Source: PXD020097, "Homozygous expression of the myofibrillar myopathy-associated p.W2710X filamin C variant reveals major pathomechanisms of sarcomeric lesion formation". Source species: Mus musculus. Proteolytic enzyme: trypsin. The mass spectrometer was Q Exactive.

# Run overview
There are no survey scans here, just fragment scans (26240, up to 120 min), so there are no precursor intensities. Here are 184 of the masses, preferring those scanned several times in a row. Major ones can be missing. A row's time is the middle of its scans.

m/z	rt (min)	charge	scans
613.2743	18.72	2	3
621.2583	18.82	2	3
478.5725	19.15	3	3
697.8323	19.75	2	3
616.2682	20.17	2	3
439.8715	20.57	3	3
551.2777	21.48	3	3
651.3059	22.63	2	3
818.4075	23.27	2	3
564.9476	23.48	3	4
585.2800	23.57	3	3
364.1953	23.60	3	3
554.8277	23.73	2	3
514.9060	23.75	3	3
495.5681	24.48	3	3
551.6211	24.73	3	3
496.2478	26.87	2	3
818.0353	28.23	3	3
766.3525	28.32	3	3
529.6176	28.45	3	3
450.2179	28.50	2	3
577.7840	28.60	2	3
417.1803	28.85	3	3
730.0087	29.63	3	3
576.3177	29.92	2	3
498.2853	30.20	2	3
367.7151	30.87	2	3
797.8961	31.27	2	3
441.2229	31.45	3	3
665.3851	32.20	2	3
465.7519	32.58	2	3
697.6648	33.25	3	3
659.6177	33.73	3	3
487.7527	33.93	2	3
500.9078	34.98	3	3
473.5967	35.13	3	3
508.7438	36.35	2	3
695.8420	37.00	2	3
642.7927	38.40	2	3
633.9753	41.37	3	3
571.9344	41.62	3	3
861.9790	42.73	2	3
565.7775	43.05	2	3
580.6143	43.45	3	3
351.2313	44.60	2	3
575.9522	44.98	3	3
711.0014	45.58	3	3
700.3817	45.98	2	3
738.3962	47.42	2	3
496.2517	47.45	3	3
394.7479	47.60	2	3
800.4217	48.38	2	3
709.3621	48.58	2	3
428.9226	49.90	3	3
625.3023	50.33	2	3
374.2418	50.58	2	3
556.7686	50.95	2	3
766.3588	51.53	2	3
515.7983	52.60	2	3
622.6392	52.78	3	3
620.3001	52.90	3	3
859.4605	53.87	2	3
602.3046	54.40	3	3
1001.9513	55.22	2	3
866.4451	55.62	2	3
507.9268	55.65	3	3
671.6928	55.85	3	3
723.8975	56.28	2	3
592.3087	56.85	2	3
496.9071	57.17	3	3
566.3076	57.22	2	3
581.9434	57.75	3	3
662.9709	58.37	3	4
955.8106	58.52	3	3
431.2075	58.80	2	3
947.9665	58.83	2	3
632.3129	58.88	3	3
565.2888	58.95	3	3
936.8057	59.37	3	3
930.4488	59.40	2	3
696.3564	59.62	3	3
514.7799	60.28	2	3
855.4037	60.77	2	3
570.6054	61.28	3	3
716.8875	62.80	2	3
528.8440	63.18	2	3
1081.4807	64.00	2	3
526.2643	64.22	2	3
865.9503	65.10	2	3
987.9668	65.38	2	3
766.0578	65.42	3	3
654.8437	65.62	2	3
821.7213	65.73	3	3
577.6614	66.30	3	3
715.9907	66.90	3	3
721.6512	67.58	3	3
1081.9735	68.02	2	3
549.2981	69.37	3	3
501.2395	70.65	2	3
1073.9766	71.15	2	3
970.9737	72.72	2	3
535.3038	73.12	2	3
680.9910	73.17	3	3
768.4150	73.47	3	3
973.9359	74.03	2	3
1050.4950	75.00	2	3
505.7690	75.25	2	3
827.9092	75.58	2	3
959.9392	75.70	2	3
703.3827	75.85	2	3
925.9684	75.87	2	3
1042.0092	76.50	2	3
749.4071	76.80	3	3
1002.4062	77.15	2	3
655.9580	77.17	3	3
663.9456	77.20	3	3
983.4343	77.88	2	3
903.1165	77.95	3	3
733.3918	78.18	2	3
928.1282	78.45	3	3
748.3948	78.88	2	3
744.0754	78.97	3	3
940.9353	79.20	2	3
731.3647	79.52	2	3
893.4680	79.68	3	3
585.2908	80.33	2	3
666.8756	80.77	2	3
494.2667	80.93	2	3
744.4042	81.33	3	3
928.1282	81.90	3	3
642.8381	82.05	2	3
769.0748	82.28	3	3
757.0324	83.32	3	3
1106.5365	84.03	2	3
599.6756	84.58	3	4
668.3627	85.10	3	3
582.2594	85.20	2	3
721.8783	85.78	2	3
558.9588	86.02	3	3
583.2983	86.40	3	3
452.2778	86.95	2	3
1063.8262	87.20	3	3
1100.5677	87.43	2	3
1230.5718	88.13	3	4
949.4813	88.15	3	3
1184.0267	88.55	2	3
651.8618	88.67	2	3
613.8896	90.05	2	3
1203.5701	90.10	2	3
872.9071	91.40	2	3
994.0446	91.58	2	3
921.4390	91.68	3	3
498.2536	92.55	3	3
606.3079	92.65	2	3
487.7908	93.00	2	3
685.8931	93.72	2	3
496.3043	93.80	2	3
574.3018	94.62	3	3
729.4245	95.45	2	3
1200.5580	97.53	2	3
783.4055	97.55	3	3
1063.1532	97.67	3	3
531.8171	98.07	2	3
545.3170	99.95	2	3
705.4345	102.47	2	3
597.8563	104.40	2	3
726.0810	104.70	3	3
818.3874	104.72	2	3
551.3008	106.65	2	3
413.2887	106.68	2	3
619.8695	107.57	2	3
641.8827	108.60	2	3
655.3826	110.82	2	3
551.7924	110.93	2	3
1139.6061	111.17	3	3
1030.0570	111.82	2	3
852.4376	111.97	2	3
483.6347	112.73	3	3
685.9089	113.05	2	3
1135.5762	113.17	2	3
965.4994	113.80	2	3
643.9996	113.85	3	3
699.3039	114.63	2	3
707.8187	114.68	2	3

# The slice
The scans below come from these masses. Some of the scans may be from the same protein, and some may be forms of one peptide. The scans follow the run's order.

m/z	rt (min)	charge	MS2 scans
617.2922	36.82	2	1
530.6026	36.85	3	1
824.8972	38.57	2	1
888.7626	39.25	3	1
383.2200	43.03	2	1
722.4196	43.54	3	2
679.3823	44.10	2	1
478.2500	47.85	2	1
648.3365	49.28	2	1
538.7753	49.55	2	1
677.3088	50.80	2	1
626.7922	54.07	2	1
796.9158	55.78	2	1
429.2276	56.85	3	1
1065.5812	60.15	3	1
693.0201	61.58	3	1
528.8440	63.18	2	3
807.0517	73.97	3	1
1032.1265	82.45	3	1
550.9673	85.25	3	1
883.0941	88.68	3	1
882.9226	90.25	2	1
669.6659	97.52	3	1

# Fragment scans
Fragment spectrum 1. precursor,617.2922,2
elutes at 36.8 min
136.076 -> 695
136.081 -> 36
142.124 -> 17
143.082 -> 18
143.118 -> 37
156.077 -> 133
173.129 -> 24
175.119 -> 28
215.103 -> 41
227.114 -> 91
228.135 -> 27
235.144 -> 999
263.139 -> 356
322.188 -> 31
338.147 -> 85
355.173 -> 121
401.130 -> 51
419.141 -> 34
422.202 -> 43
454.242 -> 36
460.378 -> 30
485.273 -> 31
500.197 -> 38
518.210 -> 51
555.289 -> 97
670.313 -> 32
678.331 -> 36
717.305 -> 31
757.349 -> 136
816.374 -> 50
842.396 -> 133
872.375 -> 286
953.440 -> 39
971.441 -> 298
What each peak is:
* 156.08 = y1+
* 227.11 = y2+
* 355.17 = y3+
* 454.24 = y4+
* 555.29 = y5+
* 670.31 = y6+
* 757.35 = y7+
* 872.38 = y8+
* 971.44 = y9+
* 263.14 = b2+
* 338.15 = y3-NH3+
* 953.44 = y9-H2O+
* 235.14 = a2+
* 215.10 = internal VD
* 228.14 = internal VQ
* 419.14 = internal DSDT
* 136.08 = immonium Y
Proposed peptides:
1) YVVDSDTVQAH 99%
Protein: Synaptopodin-2 (Synpo2, Q91YE8)

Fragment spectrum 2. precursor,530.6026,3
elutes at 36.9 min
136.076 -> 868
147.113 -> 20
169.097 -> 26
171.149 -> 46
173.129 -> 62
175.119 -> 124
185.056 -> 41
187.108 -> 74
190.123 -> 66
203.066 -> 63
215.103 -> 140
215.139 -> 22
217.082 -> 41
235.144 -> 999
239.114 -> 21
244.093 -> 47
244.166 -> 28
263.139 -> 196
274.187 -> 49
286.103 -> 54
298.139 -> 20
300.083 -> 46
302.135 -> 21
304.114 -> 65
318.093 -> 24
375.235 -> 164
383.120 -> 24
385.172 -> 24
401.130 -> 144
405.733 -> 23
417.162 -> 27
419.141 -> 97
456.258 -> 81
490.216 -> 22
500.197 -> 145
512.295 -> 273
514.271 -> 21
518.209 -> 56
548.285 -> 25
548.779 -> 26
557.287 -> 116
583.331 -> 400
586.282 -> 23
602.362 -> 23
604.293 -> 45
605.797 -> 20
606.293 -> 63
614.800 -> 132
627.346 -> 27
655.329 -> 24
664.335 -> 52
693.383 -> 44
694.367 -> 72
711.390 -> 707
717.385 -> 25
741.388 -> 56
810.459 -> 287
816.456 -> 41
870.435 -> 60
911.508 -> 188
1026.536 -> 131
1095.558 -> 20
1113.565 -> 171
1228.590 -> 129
Compared with scan 1, this peptide measures about 356.22 Da heavier. Shared peaks include that scan's b2+. Shifted by that mass: that scan's y1+ to 512.30 (y4+ here), y2+ to 583.33 (y5+ here), y3+ to 711.39 (y6+ here), y4+ to 810.46 (y7+ here), y5+ to 911.51 (y8+ here).
What each peak is:
* 175.12 = y1+
* 274.19 = y2+
* 375.24 = y3+
* 512.30 = y4+
* 583.33 = y5+
* 711.39 = y6+
* 810.46 = y7+
* 405.73 = y7++
* 911.51 = y8+
* 456.26 = y8++
* 1026.54 = y9+
* 1113.57 = y10+
* 557.29 = y10++
* 1228.59 = y11+
* 614.80 = y11++
* 664.34 = y12++
* 263.14 = b2+
* 693.38 = y6-H2O+
* 694.37 = y6-NH3+
* 1095.56 = y10-H2O+
* 548.29 = y10-H2O++
* 548.78 = y10-NH3++
* 605.80 = y11-H2O++
* 655.33 = y12-H2O++
* 235.14 = a2+
* 185.06 = internal DS-H2O
* 187.11 = internal VD-CO
* 203.07 = internal DS
* 215.10 = internal VD
* 217.08 = internal DT
* 239.11 = internal HT
* 286.10 = internal SDT-H2O
* 300.08 = internal DSD-H2O
* 302.14 = internal VDS
* 304.11 = internal SDT
* 318.09 = internal DSD
* 417.16 = internal VDSD
* 419.14 = internal DSDT
* 136.08 = immonium Y
Proposed peptides:
1) YVVDSDTVQAHTVR 99%
Protein: Synaptopodin-2 (Synpo2, Q91YE8)

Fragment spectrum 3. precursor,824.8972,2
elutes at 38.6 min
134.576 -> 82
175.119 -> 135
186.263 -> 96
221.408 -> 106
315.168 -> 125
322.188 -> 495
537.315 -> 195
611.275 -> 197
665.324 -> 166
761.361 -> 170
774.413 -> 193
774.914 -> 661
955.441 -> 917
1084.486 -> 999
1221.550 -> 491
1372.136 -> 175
What each peak is:
* 175.12 = y1+
* 322.19 = y2+
* 761.36 = y5+
* 955.44 = y7+
* 1084.49 = y8+
* 1221.55 = y9+
* 611.28 = y9++
* 315.17 = b3+
Proposed peptides:
1) VTNLHEGHFYEFR 99%
Protein: Myomesin-3 (Myom3, A2ABU4)

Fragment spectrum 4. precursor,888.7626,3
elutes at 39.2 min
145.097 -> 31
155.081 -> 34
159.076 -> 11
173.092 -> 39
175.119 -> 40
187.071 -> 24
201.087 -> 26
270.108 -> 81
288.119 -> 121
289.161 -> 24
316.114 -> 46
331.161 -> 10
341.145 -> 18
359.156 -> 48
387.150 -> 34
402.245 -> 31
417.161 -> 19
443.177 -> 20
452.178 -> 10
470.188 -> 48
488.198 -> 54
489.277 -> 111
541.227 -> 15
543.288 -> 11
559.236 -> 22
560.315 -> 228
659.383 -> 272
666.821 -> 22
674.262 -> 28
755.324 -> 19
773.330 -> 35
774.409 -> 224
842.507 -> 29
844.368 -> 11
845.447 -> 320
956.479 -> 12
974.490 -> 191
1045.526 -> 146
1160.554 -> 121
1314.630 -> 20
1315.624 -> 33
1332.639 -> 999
What each peak is: none
Proposed peptides: no reliable match

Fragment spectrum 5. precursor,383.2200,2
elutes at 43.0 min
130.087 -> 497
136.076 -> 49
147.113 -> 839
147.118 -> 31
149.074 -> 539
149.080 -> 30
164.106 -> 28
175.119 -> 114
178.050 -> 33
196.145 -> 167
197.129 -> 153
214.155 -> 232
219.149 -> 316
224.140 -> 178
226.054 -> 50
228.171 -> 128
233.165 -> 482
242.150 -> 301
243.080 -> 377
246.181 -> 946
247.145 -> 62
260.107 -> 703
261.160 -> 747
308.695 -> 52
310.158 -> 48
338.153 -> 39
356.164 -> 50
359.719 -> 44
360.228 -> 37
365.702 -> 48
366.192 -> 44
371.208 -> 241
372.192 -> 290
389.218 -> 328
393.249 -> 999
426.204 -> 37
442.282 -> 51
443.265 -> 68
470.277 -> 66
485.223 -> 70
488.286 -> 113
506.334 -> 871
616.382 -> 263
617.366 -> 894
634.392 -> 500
What each peak is: none
Proposed peptides: not identified

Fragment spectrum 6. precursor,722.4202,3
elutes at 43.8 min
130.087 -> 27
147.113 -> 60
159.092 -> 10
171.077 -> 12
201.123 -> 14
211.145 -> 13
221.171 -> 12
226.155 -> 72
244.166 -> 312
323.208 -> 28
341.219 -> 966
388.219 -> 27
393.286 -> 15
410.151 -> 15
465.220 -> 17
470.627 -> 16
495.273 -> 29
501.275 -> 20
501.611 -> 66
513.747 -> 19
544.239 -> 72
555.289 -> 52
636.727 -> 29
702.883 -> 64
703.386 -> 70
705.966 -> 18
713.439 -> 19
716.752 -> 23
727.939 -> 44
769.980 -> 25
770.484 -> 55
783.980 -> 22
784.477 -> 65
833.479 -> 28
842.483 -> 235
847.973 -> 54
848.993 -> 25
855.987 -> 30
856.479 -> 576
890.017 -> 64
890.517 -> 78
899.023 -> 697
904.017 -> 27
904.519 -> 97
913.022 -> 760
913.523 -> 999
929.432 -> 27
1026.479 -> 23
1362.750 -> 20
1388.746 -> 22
What each peak is:
* 147.11 = y1+
* 244.17 = y2+
* 341.22 = y3+
* 544.24 = b4+
* 555.29 = b9++
* 702.88 = b12++
* 856.48 = b15++
* 913.02 = b16++
* 130.09 = y1-NH3+
* 226.16 = y2-H2O+
* 323.21 = y3-H2O+
* 847.97 = b15-NH3++
* 904.02 = b16-H2O++
* 716.75 = parent-NH3+++
* 211.15 = internal PL
* 703.39 = b12++ isotope
* 913.52 = b16++ isotope
Proposed peptides:
1) EEERPKPSRPVVPPLIPPK 90%
Protein: Troponin T, slow skeletal muscle (Tnnt1, O88346)

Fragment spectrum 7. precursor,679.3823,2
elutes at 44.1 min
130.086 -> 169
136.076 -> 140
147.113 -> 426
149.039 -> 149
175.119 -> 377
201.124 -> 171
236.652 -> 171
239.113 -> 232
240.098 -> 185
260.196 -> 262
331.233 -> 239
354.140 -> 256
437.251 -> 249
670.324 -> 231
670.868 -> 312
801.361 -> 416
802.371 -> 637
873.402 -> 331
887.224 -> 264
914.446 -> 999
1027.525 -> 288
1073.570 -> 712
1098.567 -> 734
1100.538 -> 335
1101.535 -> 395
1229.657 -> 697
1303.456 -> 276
What each peak is:
* 147.11 = y1+
* 260.20 = y2+
* 331.23 = y3+
* 1073.57 = y9+
* 1229.66 = y10+
* 801.36 = b6+
* 914.45 = b7+
* 1027.53 = b8+
* 1098.57 = b9+
* 130.09 = y1-NH3+
* 670.87 = parent-NH3++
Proposed peptides:
1) KK(fo)EEEELIALK 90%
Protein: Troponin T, slow skeletal muscle (Tnnt1, O88346) (or a close relative)

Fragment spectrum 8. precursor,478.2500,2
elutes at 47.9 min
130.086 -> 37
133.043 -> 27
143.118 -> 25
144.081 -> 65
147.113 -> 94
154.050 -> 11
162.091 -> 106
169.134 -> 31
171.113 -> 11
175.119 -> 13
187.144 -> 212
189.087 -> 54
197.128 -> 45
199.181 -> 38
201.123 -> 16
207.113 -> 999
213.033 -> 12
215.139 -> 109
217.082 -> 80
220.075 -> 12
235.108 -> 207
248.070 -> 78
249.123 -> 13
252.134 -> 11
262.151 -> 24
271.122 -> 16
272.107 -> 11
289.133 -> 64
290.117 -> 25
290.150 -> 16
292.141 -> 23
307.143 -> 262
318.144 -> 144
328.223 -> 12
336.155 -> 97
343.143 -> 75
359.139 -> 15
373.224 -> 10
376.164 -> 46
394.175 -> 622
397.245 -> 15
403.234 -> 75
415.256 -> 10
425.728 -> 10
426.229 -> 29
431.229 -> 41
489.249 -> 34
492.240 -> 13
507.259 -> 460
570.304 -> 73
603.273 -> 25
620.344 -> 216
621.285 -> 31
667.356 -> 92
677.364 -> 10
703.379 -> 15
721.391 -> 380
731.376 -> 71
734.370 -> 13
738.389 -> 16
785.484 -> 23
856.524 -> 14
What each peak is:
* 147.11 = y1+
* 307.14 = y2+
* 394.18 = y3+
* 507.26 = y4+
* 620.34 = y5+
* 721.39 = y6+
* 235.11 = b2+
* 336.16 = b3+
* 130.09 = y1-NH3+
* 289.13 = y2-H2O+
* 290.12 = y2-NH3+
* 376.16 = y3-H2O+
* 489.25 = y4-H2O+
* 703.38 = y6-H2O+
* 425.73 = y7-H2O++
* 318.14 = b3-H2O+
* 431.23 = b4-H2O+
* 207.11 = a2+
* 187.14 = internal TL-CO
* 197.13 = internal TL-H2O
* 201.12 = internal IS
* 215.14 = internal TL
* 220.08 = internal SC(cam)-CO
* 248.07 = internal SC(cam)
* 249.12 = internal FT
* 328.22 = internal TLI
* 415.26 = internal TLIS
* 133.04 = immonium C(cam)
Proposed peptides:
1) SFTLISC(cam)K 99%
Protein: Carnitine O-palmitoyltransferase 1, muscle isoform (Cpt1b, Q924X2)

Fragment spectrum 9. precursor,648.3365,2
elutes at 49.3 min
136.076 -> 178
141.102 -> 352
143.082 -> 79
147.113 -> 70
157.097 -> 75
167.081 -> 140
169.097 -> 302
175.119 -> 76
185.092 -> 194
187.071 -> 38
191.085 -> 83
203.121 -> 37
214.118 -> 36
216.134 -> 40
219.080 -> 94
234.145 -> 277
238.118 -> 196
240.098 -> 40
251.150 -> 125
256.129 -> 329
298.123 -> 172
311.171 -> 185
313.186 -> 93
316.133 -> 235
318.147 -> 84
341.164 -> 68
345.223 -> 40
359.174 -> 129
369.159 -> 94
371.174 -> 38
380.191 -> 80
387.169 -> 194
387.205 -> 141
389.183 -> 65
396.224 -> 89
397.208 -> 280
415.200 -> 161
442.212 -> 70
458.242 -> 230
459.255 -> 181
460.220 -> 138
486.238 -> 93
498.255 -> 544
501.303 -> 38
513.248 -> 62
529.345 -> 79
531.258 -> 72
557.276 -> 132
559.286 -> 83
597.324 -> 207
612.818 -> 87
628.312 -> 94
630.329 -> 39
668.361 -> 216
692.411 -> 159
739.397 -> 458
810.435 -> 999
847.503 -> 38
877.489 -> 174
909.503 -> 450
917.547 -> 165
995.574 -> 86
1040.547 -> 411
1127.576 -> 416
What each peak is:
* 147.11 = y1+
* 234.15 = y2+
* 397.21 = y3+
* 498.26 = y4+
* 597.32 = y5+
* 668.36 = y6+
* 739.40 = y7+
* 810.44 = y8+
* 909.50 = y9+
* 1040.55 = y10+
* 1127.58 = y11+
* 612.82 = y12++
* 169.10 = b2+
* 256.13 = b3+
* 387.17 = b4+
* 486.24 = b5+
* 557.28 = b6+
* 628.31 = b7+
* 216.13 = y2-H2O+
* 238.12 = b3-H2O+
* 369.16 = b4-H2O+
* 141.10 = a2+
* 359.17 = a4+
* 458.24 = a5+
* 143.08 = internal AA
* 157.10 = internal PS-CO
* 167.08 = internal PS-H2O
* 185.09 = internal PS
* 191.09 = internal SM-CO
* 214.12 = internal AAA
* 219.08 = internal SM
* 298.12 = internal PSM-H2O
* 313.19 = internal VAAA
* 316.13 = internal PSM
* 318.15 = internal SMV
* 389.18 = internal SMVA
* 415.20 = internal PSMV
* 136.08 = immonium Y
Proposed peptides:
1) APSMVAAAVTYSK 99%
Protein: ATP synthase F(0) complex subunit g, mitochondrial (Atp5mg, Q9CPQ8)

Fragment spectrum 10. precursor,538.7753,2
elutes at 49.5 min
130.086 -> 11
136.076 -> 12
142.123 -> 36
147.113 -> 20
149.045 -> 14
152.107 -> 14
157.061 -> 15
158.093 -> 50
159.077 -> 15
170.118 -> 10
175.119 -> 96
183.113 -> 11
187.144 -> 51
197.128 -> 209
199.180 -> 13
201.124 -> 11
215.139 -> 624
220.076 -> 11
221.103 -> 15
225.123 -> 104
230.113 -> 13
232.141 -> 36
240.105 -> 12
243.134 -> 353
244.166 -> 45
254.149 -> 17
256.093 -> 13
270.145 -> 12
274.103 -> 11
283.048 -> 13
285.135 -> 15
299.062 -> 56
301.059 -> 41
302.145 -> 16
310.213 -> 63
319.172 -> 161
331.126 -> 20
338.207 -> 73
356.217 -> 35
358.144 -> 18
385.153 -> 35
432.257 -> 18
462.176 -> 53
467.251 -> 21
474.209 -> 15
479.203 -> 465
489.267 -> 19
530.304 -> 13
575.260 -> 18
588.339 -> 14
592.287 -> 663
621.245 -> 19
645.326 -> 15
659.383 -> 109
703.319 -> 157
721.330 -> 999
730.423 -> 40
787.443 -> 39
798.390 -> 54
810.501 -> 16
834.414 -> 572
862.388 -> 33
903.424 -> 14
What each peak is:
* 175.12 = y1+
* 232.14 = y2+
* 319.17 = y3+
* 479.20 = y4+
* 240.11 = y4++
* 592.29 = y5+
* 721.33 = y6+
* 834.41 = y7+
* 243.13 = b2+
* 356.22 = b3+
* 158.09 = y1-NH3+
* 302.15 = y3-NH3+
* 462.18 = y4-NH3+
* 575.26 = y5-NH3+
* 703.32 = y6-H2O+
* 225.12 = b2-H2O+
* 338.21 = b3-H2O+
* 467.25 = b4-H2O+
* 215.14 = a2+
Proposed peptides:
1) ELIELC(cam)SGR 99%
Protein: Myomesin-3 (Myom3, A2ABU4)

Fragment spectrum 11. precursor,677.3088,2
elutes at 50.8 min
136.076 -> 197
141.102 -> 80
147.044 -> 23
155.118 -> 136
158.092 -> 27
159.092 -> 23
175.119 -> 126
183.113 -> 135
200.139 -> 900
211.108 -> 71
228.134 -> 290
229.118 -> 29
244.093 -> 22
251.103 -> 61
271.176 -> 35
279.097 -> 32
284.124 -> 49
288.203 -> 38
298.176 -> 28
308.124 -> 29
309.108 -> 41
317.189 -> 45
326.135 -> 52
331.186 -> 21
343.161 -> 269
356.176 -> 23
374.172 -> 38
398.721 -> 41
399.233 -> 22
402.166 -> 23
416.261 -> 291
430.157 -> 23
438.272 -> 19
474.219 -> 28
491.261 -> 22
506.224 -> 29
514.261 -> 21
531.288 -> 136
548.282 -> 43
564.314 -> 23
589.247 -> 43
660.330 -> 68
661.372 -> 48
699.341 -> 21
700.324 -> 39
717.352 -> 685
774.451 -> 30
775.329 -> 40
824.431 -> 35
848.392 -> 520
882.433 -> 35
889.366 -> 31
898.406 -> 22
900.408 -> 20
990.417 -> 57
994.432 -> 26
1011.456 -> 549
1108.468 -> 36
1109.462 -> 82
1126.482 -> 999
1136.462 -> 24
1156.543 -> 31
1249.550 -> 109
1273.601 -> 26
What each peak is:
* 175.12 = y1+
* 288.20 = y2+
* 416.26 = y3+
* 531.29 = y4+
* 660.33 = y5+
* 717.35 = y6+
* 848.39 = y7+
* 1011.46 = y8+
* 1126.48 = y9+
* 228.13 = b2+
* 343.16 = b3+
* 506.22 = b4+
* 158.09 = y1-NH3+
* 271.18 = y2-NH3+
* 399.23 = y3-NH3+
* 514.26 = y4-NH3+
* 699.34 = y6-H2O+
* 700.32 = y6-NH3+
* 994.43 = y8-NH3+
* 1108.47 = y9-H2O+
* 1109.46 = y9-NH3+
* 211.11 = b2-NH3+
* 326.14 = b3-NH3+
* 200.14 = a2+
* 229.12 = internal ID
* 244.09 = internal DQ
* 251.10 = internal DY-CO
* 279.10 = internal DY
* 430.16 = internal GEDQ
* 136.08 = immonium Y
Proposed peptides:
1) NIDYMGEDQLR 99%
Protein: Troponin T, slow skeletal muscle (Tnnt1, O88346)

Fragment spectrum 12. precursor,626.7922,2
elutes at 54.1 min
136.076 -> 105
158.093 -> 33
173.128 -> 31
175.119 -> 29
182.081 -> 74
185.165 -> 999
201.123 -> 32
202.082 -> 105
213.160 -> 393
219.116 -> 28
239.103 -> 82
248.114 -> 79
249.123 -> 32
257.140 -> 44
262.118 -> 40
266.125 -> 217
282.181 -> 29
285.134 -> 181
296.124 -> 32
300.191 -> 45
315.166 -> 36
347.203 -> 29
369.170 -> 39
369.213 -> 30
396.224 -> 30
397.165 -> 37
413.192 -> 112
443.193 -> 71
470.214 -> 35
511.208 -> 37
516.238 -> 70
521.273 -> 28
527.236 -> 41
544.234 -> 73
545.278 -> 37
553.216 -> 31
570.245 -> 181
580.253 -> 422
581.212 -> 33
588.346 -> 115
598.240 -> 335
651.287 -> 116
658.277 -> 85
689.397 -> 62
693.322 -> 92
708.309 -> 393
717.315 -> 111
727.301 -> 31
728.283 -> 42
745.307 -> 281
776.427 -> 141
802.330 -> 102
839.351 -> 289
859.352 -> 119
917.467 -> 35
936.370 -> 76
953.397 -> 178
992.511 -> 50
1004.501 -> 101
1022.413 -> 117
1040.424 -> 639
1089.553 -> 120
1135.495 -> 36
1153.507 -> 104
What each peak is:
* 182.08 = y1+
* 239.10 = y2+
* 296.12 = y3+
* 443.19 = y4+
* 580.25 = y5+
* 651.29 = y6+
* 708.31 = y7+
* 839.35 = y8+
* 953.40 = y9+
* 1040.42 = y10+
* 1153.51 = y11+
* 213.16 = b2+
* 300.19 = b3+
* 545.28 = b5+
* 936.37 = y9-NH3+
* 1022.41 = y10-H2O+
* 1135.50 = y11-H2O+
* 282.18 = b3-H2O+
* 396.22 = b4-H2O+
* 185.17 = a2+
* 173.13 = internal LS-CO
* 201.12 = internal LS
* 202.08 = internal SN
* 257.14 = internal HF-CO
* 262.12 = internal FGG
* 266.13 = internal GAH
* 285.13 = internal HF
* 315.17 = internal LSN
* 397.17 = internal MGAH
* 413.19 = internal GAHF
* 136.08 = immonium Y
Proposed peptides:
1) VLSNMGAHFGGY 99%
Protein: Troponin T, slow skeletal muscle (Tnnt1, O88346)

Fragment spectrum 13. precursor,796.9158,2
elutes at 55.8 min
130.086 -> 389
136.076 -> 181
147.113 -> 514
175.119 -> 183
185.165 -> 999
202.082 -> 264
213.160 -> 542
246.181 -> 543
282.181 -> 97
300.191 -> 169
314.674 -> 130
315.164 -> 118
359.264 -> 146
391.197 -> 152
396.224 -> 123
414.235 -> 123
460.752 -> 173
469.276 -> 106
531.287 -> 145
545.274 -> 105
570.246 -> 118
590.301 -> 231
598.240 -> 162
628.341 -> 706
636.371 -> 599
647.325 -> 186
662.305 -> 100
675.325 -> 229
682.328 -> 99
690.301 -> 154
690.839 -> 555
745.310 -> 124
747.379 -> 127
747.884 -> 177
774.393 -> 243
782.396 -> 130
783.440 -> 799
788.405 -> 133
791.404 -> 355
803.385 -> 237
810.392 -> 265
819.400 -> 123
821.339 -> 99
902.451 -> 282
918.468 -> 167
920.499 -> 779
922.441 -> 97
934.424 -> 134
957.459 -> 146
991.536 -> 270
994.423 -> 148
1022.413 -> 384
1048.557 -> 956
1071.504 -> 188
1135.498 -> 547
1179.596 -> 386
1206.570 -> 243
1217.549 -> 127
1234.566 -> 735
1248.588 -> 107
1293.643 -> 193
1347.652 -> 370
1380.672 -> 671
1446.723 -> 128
Relative to scan 12, the neutral mass is about 340.25 Da heavier. Shared peaks include that scan's b2+, b3+ and b5+. Moved by the same mass: scan 12's y3+ to 636.37 (y6+ here), y4+ to 783.44 (y7+ here), y5+ to 920.50 (y8+ here), y6+ to 991.54 (y9+ here), y7+ to 1048.56 (y10+ here).
What each peak is:
* 147.11 = y1+
* 246.18 = y2+
* 359.26 = y3+
* 636.37 = y6+
* 783.44 = y7+
* 920.50 = y8+
* 460.75 = y8++
* 991.54 = y9+
* 1048.56 = y10+
* 1179.60 = y11+
* 590.30 = y11++
* 1293.64 = y12+
* 647.33 = y12++
* 1380.67 = y13+
* 690.84 = y13++
* 747.38 = y14++
* 213.16 = b2+
* 300.19 = b3+
* 414.24 = b4+
* 545.27 = b5+
* 810.39 = b8+
* 957.46 = b9+
* 1071.50 = b11+
* 1234.57 = b12+
* 1347.65 = b13+
* 1446.72 = b14+
* 130.09 = y1-NH3+
* 682.33 = y13-NH3++
* 282.18 = b3-H2O+
* 396.22 = b4-H2O+
* 1217.55 = b12-NH3+
* 185.17 = a2+
* 782.40 = a8+
* 1206.57 = a12+
* 788.41 = parent-NH3++
* 202.08 = internal SN
* 315.16 = internal LSN
* 391.20 = internal GGYL
* 136.08 = immonium Y
* 747.88 = y14++ isotope
Proposed peptides:
1) VLSNMGAHFGGYLVK 99%
Protein: Troponin T, slow skeletal muscle (Tnnt1, O88346)
Further peaks fit a co-eluting peptide: KDLYANNVM(ox)SGGTTMYPGIADR, 3+, precursor 797.37. Ions: y1+ 175.12, y5+ 531.29, y6+ 628.34, y7+ 791.40, b7+ 819.40, b8+ 918.47, y8+ 922.44

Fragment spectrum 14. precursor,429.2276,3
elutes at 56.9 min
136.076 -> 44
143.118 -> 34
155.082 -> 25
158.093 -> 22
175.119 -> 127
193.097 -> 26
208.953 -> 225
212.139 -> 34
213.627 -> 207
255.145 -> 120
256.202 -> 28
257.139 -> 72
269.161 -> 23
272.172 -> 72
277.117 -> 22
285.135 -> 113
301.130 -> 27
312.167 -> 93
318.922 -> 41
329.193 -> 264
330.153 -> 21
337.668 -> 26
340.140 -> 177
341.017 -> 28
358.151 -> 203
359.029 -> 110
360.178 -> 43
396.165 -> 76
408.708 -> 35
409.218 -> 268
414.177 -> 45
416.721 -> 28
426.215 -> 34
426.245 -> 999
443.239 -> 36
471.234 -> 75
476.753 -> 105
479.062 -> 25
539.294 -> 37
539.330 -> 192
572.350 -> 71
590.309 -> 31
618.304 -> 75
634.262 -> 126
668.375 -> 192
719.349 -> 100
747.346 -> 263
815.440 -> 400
What each peak is:
* 175.12 = y1+
* 272.17 = y2+
* 329.19 = y3+
* 426.25 = y4+
* 213.63 = y4++
* 539.33 = y5+
* 668.38 = y6+
* 815.44 = y7+
* 476.75 = y8++
* 471.23 = b4+
* 618.30 = b5+
* 747.35 = b6+
* 158.09 = y1-NH3+
* 255.15 = y2-NH3+
* 312.17 = y3-NH3+
* 409.22 = y4-NH3+
* 143.12 = a2+
* 443.24 = a4+
* 590.31 = a5+
* 719.35 = a6+
* 155.08 = internal PG
* 257.14 = internal HF-CO
* 277.12 = internal FE
* 285.14 = internal HF
* 301.13 = internal YH
* 358.15 = internal GYH
* 396.17 = internal HFE-H2O
* 414.18 = internal HFE
* 136.08 = immonium Y
Proposed peptides:
1) LGYHFELPGPR 99%
Protein: Leiomodin-2 (Lmod2, Q3UHZ5)

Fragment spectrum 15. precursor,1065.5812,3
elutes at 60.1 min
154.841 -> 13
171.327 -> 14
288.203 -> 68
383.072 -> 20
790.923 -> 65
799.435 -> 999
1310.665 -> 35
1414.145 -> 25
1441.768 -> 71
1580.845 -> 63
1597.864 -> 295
What each peak is: none
Proposed peptides: unidentified

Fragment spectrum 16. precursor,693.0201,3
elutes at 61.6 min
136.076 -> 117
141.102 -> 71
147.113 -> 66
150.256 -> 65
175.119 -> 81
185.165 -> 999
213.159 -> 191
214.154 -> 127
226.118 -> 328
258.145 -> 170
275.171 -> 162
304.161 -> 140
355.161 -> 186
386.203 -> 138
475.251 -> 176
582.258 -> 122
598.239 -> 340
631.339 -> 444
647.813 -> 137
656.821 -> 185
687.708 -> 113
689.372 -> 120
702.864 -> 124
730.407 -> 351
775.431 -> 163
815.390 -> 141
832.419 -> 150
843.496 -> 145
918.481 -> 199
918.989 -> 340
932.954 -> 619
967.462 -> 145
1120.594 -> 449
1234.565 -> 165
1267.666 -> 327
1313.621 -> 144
Compared with scan 13, the neutral mass is about 484.22 Da heavier. Recurring here: that scan's b2+, b12+ and y1+. Shifted by that mass, divided by the ion's charge: that scan's y2+ to 730.41 (y6+ here), y3+ to 843.50 (y7+ here), y6+ to 1120.59 (y10+ here), y7+ to 1267.67 (y11+ here), y8++ to 702.86 (y12++ here).
What each peak is:
* 147.11 = y1+
* 275.17 = y2+
* 475.25 = y4+
* 631.34 = y5+
* 730.41 = y6+
* 843.50 = y7+
* 1120.59 = y10+
* 1267.67 = y11+
* 702.86 = y12++
* 832.42 = y15++
* 932.95 = y17++
* 213.16 = b2+
* 1234.57 = b12+
* 258.15 = y2-NH3+
* 386.20 = y3-H2O+
* 185.17 = a2+
* 136.08 = immonium Y
Proposed peptides:
1) VLSNMGAHFGGYLVK(fo)AEQK 90%
Protein: Troponin T, slow skeletal muscle (Tnnt1, O88346)

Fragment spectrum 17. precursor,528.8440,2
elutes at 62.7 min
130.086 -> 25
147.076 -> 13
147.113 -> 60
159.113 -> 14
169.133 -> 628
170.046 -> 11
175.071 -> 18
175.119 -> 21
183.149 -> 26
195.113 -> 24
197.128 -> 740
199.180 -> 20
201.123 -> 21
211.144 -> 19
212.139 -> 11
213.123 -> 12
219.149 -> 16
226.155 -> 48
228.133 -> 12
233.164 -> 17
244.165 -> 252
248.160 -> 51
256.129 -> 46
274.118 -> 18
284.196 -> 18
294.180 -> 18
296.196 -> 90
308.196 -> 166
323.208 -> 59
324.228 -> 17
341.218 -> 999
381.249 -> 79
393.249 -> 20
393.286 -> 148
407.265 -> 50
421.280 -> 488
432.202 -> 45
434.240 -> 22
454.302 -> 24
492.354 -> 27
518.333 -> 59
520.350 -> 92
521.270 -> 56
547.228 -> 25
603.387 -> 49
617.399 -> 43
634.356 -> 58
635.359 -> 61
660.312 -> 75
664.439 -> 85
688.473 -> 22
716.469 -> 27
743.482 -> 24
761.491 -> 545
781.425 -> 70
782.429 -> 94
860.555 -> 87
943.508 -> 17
Against scan 6, the neutral mass is about 1108.57 Da lighter. The peaks in common include that scan's y1+, y2+ and y3+.
What each peak is:
* 147.11 = y1+
* 244.17 = y2+
* 341.22 = y3+
* 454.30 = y4+
* 284.20 = y5++
* 664.44 = y6+
* 761.49 = y7+
* 381.25 = y7++
* 860.56 = y8+
* 197.13 = b2+
* 296.20 = b3+
* 393.25 = b4+
* 603.39 = b6+
* 716.47 = b7+
* 130.09 = y1-NH3+
* 226.16 = y2-H2O+
* 323.21 = y3-H2O+
* 169.13 = a2+
* 688.47 = a7+
* 183.15 = internal PL-CO
* 195.11 = internal PP
* 211.14 = internal PL
* 294.18 = internal VPP
* 308.20 = internal PPL
* 324.23 = internal PLI
* 407.27 = internal VPPL
* 421.28 = internal PPLI
* 518.33 = internal PPLIP
Proposed peptides:
1) PVVPPLIPPK 99%
Protein: Troponin T, slow skeletal muscle (Tnnt1, O88346)

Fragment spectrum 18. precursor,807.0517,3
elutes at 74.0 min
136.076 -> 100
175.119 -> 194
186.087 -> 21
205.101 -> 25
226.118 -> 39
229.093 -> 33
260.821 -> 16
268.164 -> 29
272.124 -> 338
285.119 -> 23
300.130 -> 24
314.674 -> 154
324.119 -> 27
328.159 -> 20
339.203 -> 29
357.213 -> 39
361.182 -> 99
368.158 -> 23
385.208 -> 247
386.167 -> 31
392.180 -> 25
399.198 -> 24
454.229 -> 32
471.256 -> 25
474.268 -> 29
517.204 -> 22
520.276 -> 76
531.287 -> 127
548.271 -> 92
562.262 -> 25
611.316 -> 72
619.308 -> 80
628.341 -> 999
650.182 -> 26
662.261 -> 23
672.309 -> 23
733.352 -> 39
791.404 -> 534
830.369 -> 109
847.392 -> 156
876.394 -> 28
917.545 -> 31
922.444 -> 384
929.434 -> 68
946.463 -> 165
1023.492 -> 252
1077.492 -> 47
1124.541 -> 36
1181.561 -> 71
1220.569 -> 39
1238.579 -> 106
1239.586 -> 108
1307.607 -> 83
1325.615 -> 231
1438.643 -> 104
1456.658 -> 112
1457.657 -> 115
What each peak is: none
Proposed peptides: not identified

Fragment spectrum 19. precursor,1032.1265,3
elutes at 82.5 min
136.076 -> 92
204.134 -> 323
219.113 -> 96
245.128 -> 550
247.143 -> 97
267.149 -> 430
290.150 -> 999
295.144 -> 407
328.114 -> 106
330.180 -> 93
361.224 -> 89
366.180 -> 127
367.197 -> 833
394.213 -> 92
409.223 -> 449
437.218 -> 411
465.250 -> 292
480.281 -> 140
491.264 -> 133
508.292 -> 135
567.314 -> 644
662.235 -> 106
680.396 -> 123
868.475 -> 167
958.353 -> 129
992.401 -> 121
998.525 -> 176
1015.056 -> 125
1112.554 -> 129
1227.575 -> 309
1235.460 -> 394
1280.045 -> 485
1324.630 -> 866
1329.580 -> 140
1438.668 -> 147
What each peak is:
* 204.13 = y2+
* 367.20 = y3+
* 480.28 = y4+
* 567.31 = y5+
* 680.40 = y6+
* 868.48 = y8+
* 1112.55 = y10+
* 1227.58 = y11+
* 1324.63 = y12+
* 1438.67 = y13+
* 1280.05 = y22++
* 1329.58 = y23++
* 290.15 = b3+
* 437.22 = b4+
* 409.22 = a4+
* 219.11 = internal AF
* 247.14 = internal FV
* 267.15 = internal FF-CO
* 295.14 = internal FF
* 328.11 = internal PDD
* 366.18 = internal AFF
* 394.21 = internal FFV
* 465.25 = internal AFFV
* 136.08 = immonium Y
Proposed peptides:
1) AAFFVTLDEDSHC(cam)YNPDDETSLSLYGK 99%
Protein: Carnitine O-palmitoyltransferase 1, muscle isoform (Cpt1b, Q924X2)

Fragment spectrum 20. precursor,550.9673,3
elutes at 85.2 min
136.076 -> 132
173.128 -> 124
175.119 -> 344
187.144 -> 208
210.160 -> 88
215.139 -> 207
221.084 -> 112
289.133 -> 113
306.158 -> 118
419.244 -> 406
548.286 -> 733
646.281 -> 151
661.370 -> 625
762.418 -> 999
What each peak is:
* 175.12 = y1+
* 306.16 = y2+
* 419.24 = y3+
* 548.29 = y4+
* 661.37 = y5+
* 762.42 = y6+
* 215.14 = b2+
* 289.13 = y2-NH3+
* 646.28 = b6-NH3+
* 187.14 = a2+
* 136.08 = immonium Y
Proposed peptides:
1) ITNNYGLLTLEIMR 99%
Protein: Myomesin-3 (Myom3, A2ABU4)

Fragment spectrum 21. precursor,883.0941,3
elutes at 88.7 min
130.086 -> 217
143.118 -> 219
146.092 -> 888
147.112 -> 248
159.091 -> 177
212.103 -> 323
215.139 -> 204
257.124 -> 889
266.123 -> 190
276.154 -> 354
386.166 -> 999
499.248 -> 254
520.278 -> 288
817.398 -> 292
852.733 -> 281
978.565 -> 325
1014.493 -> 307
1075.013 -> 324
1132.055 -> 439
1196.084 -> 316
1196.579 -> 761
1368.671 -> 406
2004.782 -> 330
What each peak is:
* 147.11 = y1+
* 276.15 = y2+
* 520.28 = y4+
* 1368.67 = y11+
* 817.40 = y13++
* 1075.01 = y17++
* 1196.08 = y19++
* 257.12 = b2+
* 386.17 = b3+
* 499.25 = b4+
* 1014.49 = b8+
* 130.09 = y1-NH3+
* 266.12 = internal HQ
* 159.09 = immonium W
* 1196.58 = y19++ isotope
Proposed peptides:
1) (cam)-AQELSEWIHQLESEKFDLMEK 40%
Protein: Troponin T, slow skeletal muscle (Tnnt1, O88346), if the peptide is right

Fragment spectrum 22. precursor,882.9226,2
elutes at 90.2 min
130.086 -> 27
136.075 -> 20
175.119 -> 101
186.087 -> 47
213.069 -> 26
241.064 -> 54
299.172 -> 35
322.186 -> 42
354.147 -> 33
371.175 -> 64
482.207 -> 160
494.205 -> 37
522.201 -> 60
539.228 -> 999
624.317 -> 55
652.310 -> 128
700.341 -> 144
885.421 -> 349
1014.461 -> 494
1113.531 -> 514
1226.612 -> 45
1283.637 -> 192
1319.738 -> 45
What each peak is:
* 175.12 = y1+
* 322.19 = y2+
* 700.34 = y5+
* 885.42 = y7+
* 1014.46 = y8+
* 1113.53 = y9+
* 1226.61 = y10+
* 1283.64 = y11+
* 241.06 = b2+
* 354.15 = b3+
* 482.21 = b4+
* 539.23 = b5+
* 652.31 = b6+
* 522.20 = b5-NH3+
* 213.07 = a2+
* 624.32 = a6+
* 186.09 = internal QG
* 299.17 = internal IQG
* 136.08 = immonium Y
Proposed peptides:
1) C(pyrocam)PIQGLVEGQSYQFR 75%
Protein: Myomesin-3 (Myom3, A2ABU4), if the peptide is right

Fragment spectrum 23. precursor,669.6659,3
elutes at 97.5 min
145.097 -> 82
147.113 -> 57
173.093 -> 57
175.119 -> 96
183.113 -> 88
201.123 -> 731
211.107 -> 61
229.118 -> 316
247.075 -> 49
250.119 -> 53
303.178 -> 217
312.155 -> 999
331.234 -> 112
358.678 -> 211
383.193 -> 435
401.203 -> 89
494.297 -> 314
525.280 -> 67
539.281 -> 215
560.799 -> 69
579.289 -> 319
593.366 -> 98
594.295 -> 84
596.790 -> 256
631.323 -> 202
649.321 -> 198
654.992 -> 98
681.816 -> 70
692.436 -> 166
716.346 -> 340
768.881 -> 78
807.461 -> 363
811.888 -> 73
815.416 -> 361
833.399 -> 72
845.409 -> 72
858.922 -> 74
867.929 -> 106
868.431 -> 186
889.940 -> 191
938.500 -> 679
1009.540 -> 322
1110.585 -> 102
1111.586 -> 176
What each peak is:
* 175.12 = y1+
* 303.18 = y2+
* 579.29 = y4+
* 716.35 = y5+
* 358.68 = y5++
* 815.42 = y6+
* 768.88 = y12++
* 833.40 = y13++
* 889.94 = y14++
* 631.32 = y15+++
* 229.12 = b2+
* 211.11 = b2-H2O+
* 201.12 = a2+
Proposed peptides:
1) DLLELQTLIDVHFEQR plus a calcium ion in place of two protons (+37.947 Da), site not determined 90%
Protein: Troponin T, slow skeletal muscle (Tnnt1, O88346)

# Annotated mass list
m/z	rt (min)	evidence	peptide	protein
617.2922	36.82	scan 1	YVVDSDTVQAH	Synpo2
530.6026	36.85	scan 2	YVVDSDTVQAHTVR	Synpo2
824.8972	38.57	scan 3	VTNLHEGHFYEFR	Myom3
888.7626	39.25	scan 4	unassigned	-
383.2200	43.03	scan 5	unassigned	-
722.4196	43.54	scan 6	EEERPKPSRPVVPPLIPPK	Tnnt1
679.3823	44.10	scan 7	KK(fo)EEEELIALK	Tnnt1 (or a close relative)
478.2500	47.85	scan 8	SFTLISC(cam)K	Cpt1b
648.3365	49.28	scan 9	APSMVAAAVTYSK	Atp5mg
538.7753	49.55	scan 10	ELIELC(cam)SGR	Myom3
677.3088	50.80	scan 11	NIDYMGEDQLR	Tnnt1
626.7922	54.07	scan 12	VLSNMGAHFGGY	Tnnt1
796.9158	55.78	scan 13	VLSNMGAHFGGYLVK	Tnnt1
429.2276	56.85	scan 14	LGYHFELPGPR	Lmod2
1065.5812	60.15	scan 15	unassigned	-
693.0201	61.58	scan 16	VLSNMGAHFGGYLVK(fo)AEQK	Tnnt1
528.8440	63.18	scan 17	PVVPPLIPPK	Tnnt1
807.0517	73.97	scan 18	unassigned	-
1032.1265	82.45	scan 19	AAFFVTLDEDSHC(cam)YNPDDETSLSLYGK	Cpt1b
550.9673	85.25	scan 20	ITNNYGLLTLEIMR	Myom3
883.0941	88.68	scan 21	(cam)-AQELSEWIHQLESEKFDLMEK (only a guess)	Tnnt1, if the peptide is right
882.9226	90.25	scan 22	C(pyrocam)PIQGLVEGQSYQFR (uncertain)	Myom3, if the peptide is right
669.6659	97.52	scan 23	DLLELQTLIDVHFEQR and a calcium ion in place of two protons (+37.947 Da), position not fixed by the fragments	Tnnt1

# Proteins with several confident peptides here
- Scans 1 and 2: 2 peptides of Synaptopodin-2 (Synpo2, Q91YE8). These scans cover residues 879-892 of its 1087 residues.
- Scans 3, 10 and 20: 3 peptides of Myomesin-3 (Myom3, A2ABU4). These scans cover residues 144-152, 206-219 and 763-775 of its 1439 residues. Scan 22 may belong here too.
- Scans 6, 7, 11, 12, 13, 16, 17 and 23: 8 peptides of Troponin T, slow skeletal muscle (Tnnt1, O88346). These scans cover residues 36-54, 74-100, 153-171 and 194-204 of its 262 residues. 1 of the peptides could also come from a close relative. Scan 21 may belong here too.
- Scans 8 and 19: 2 peptides of Carnitine O-palmitoyltransferase 1, muscle isoform (Cpt1b, Q924X2). These scans cover residues 415-441 and 456-463 of its 772 residues.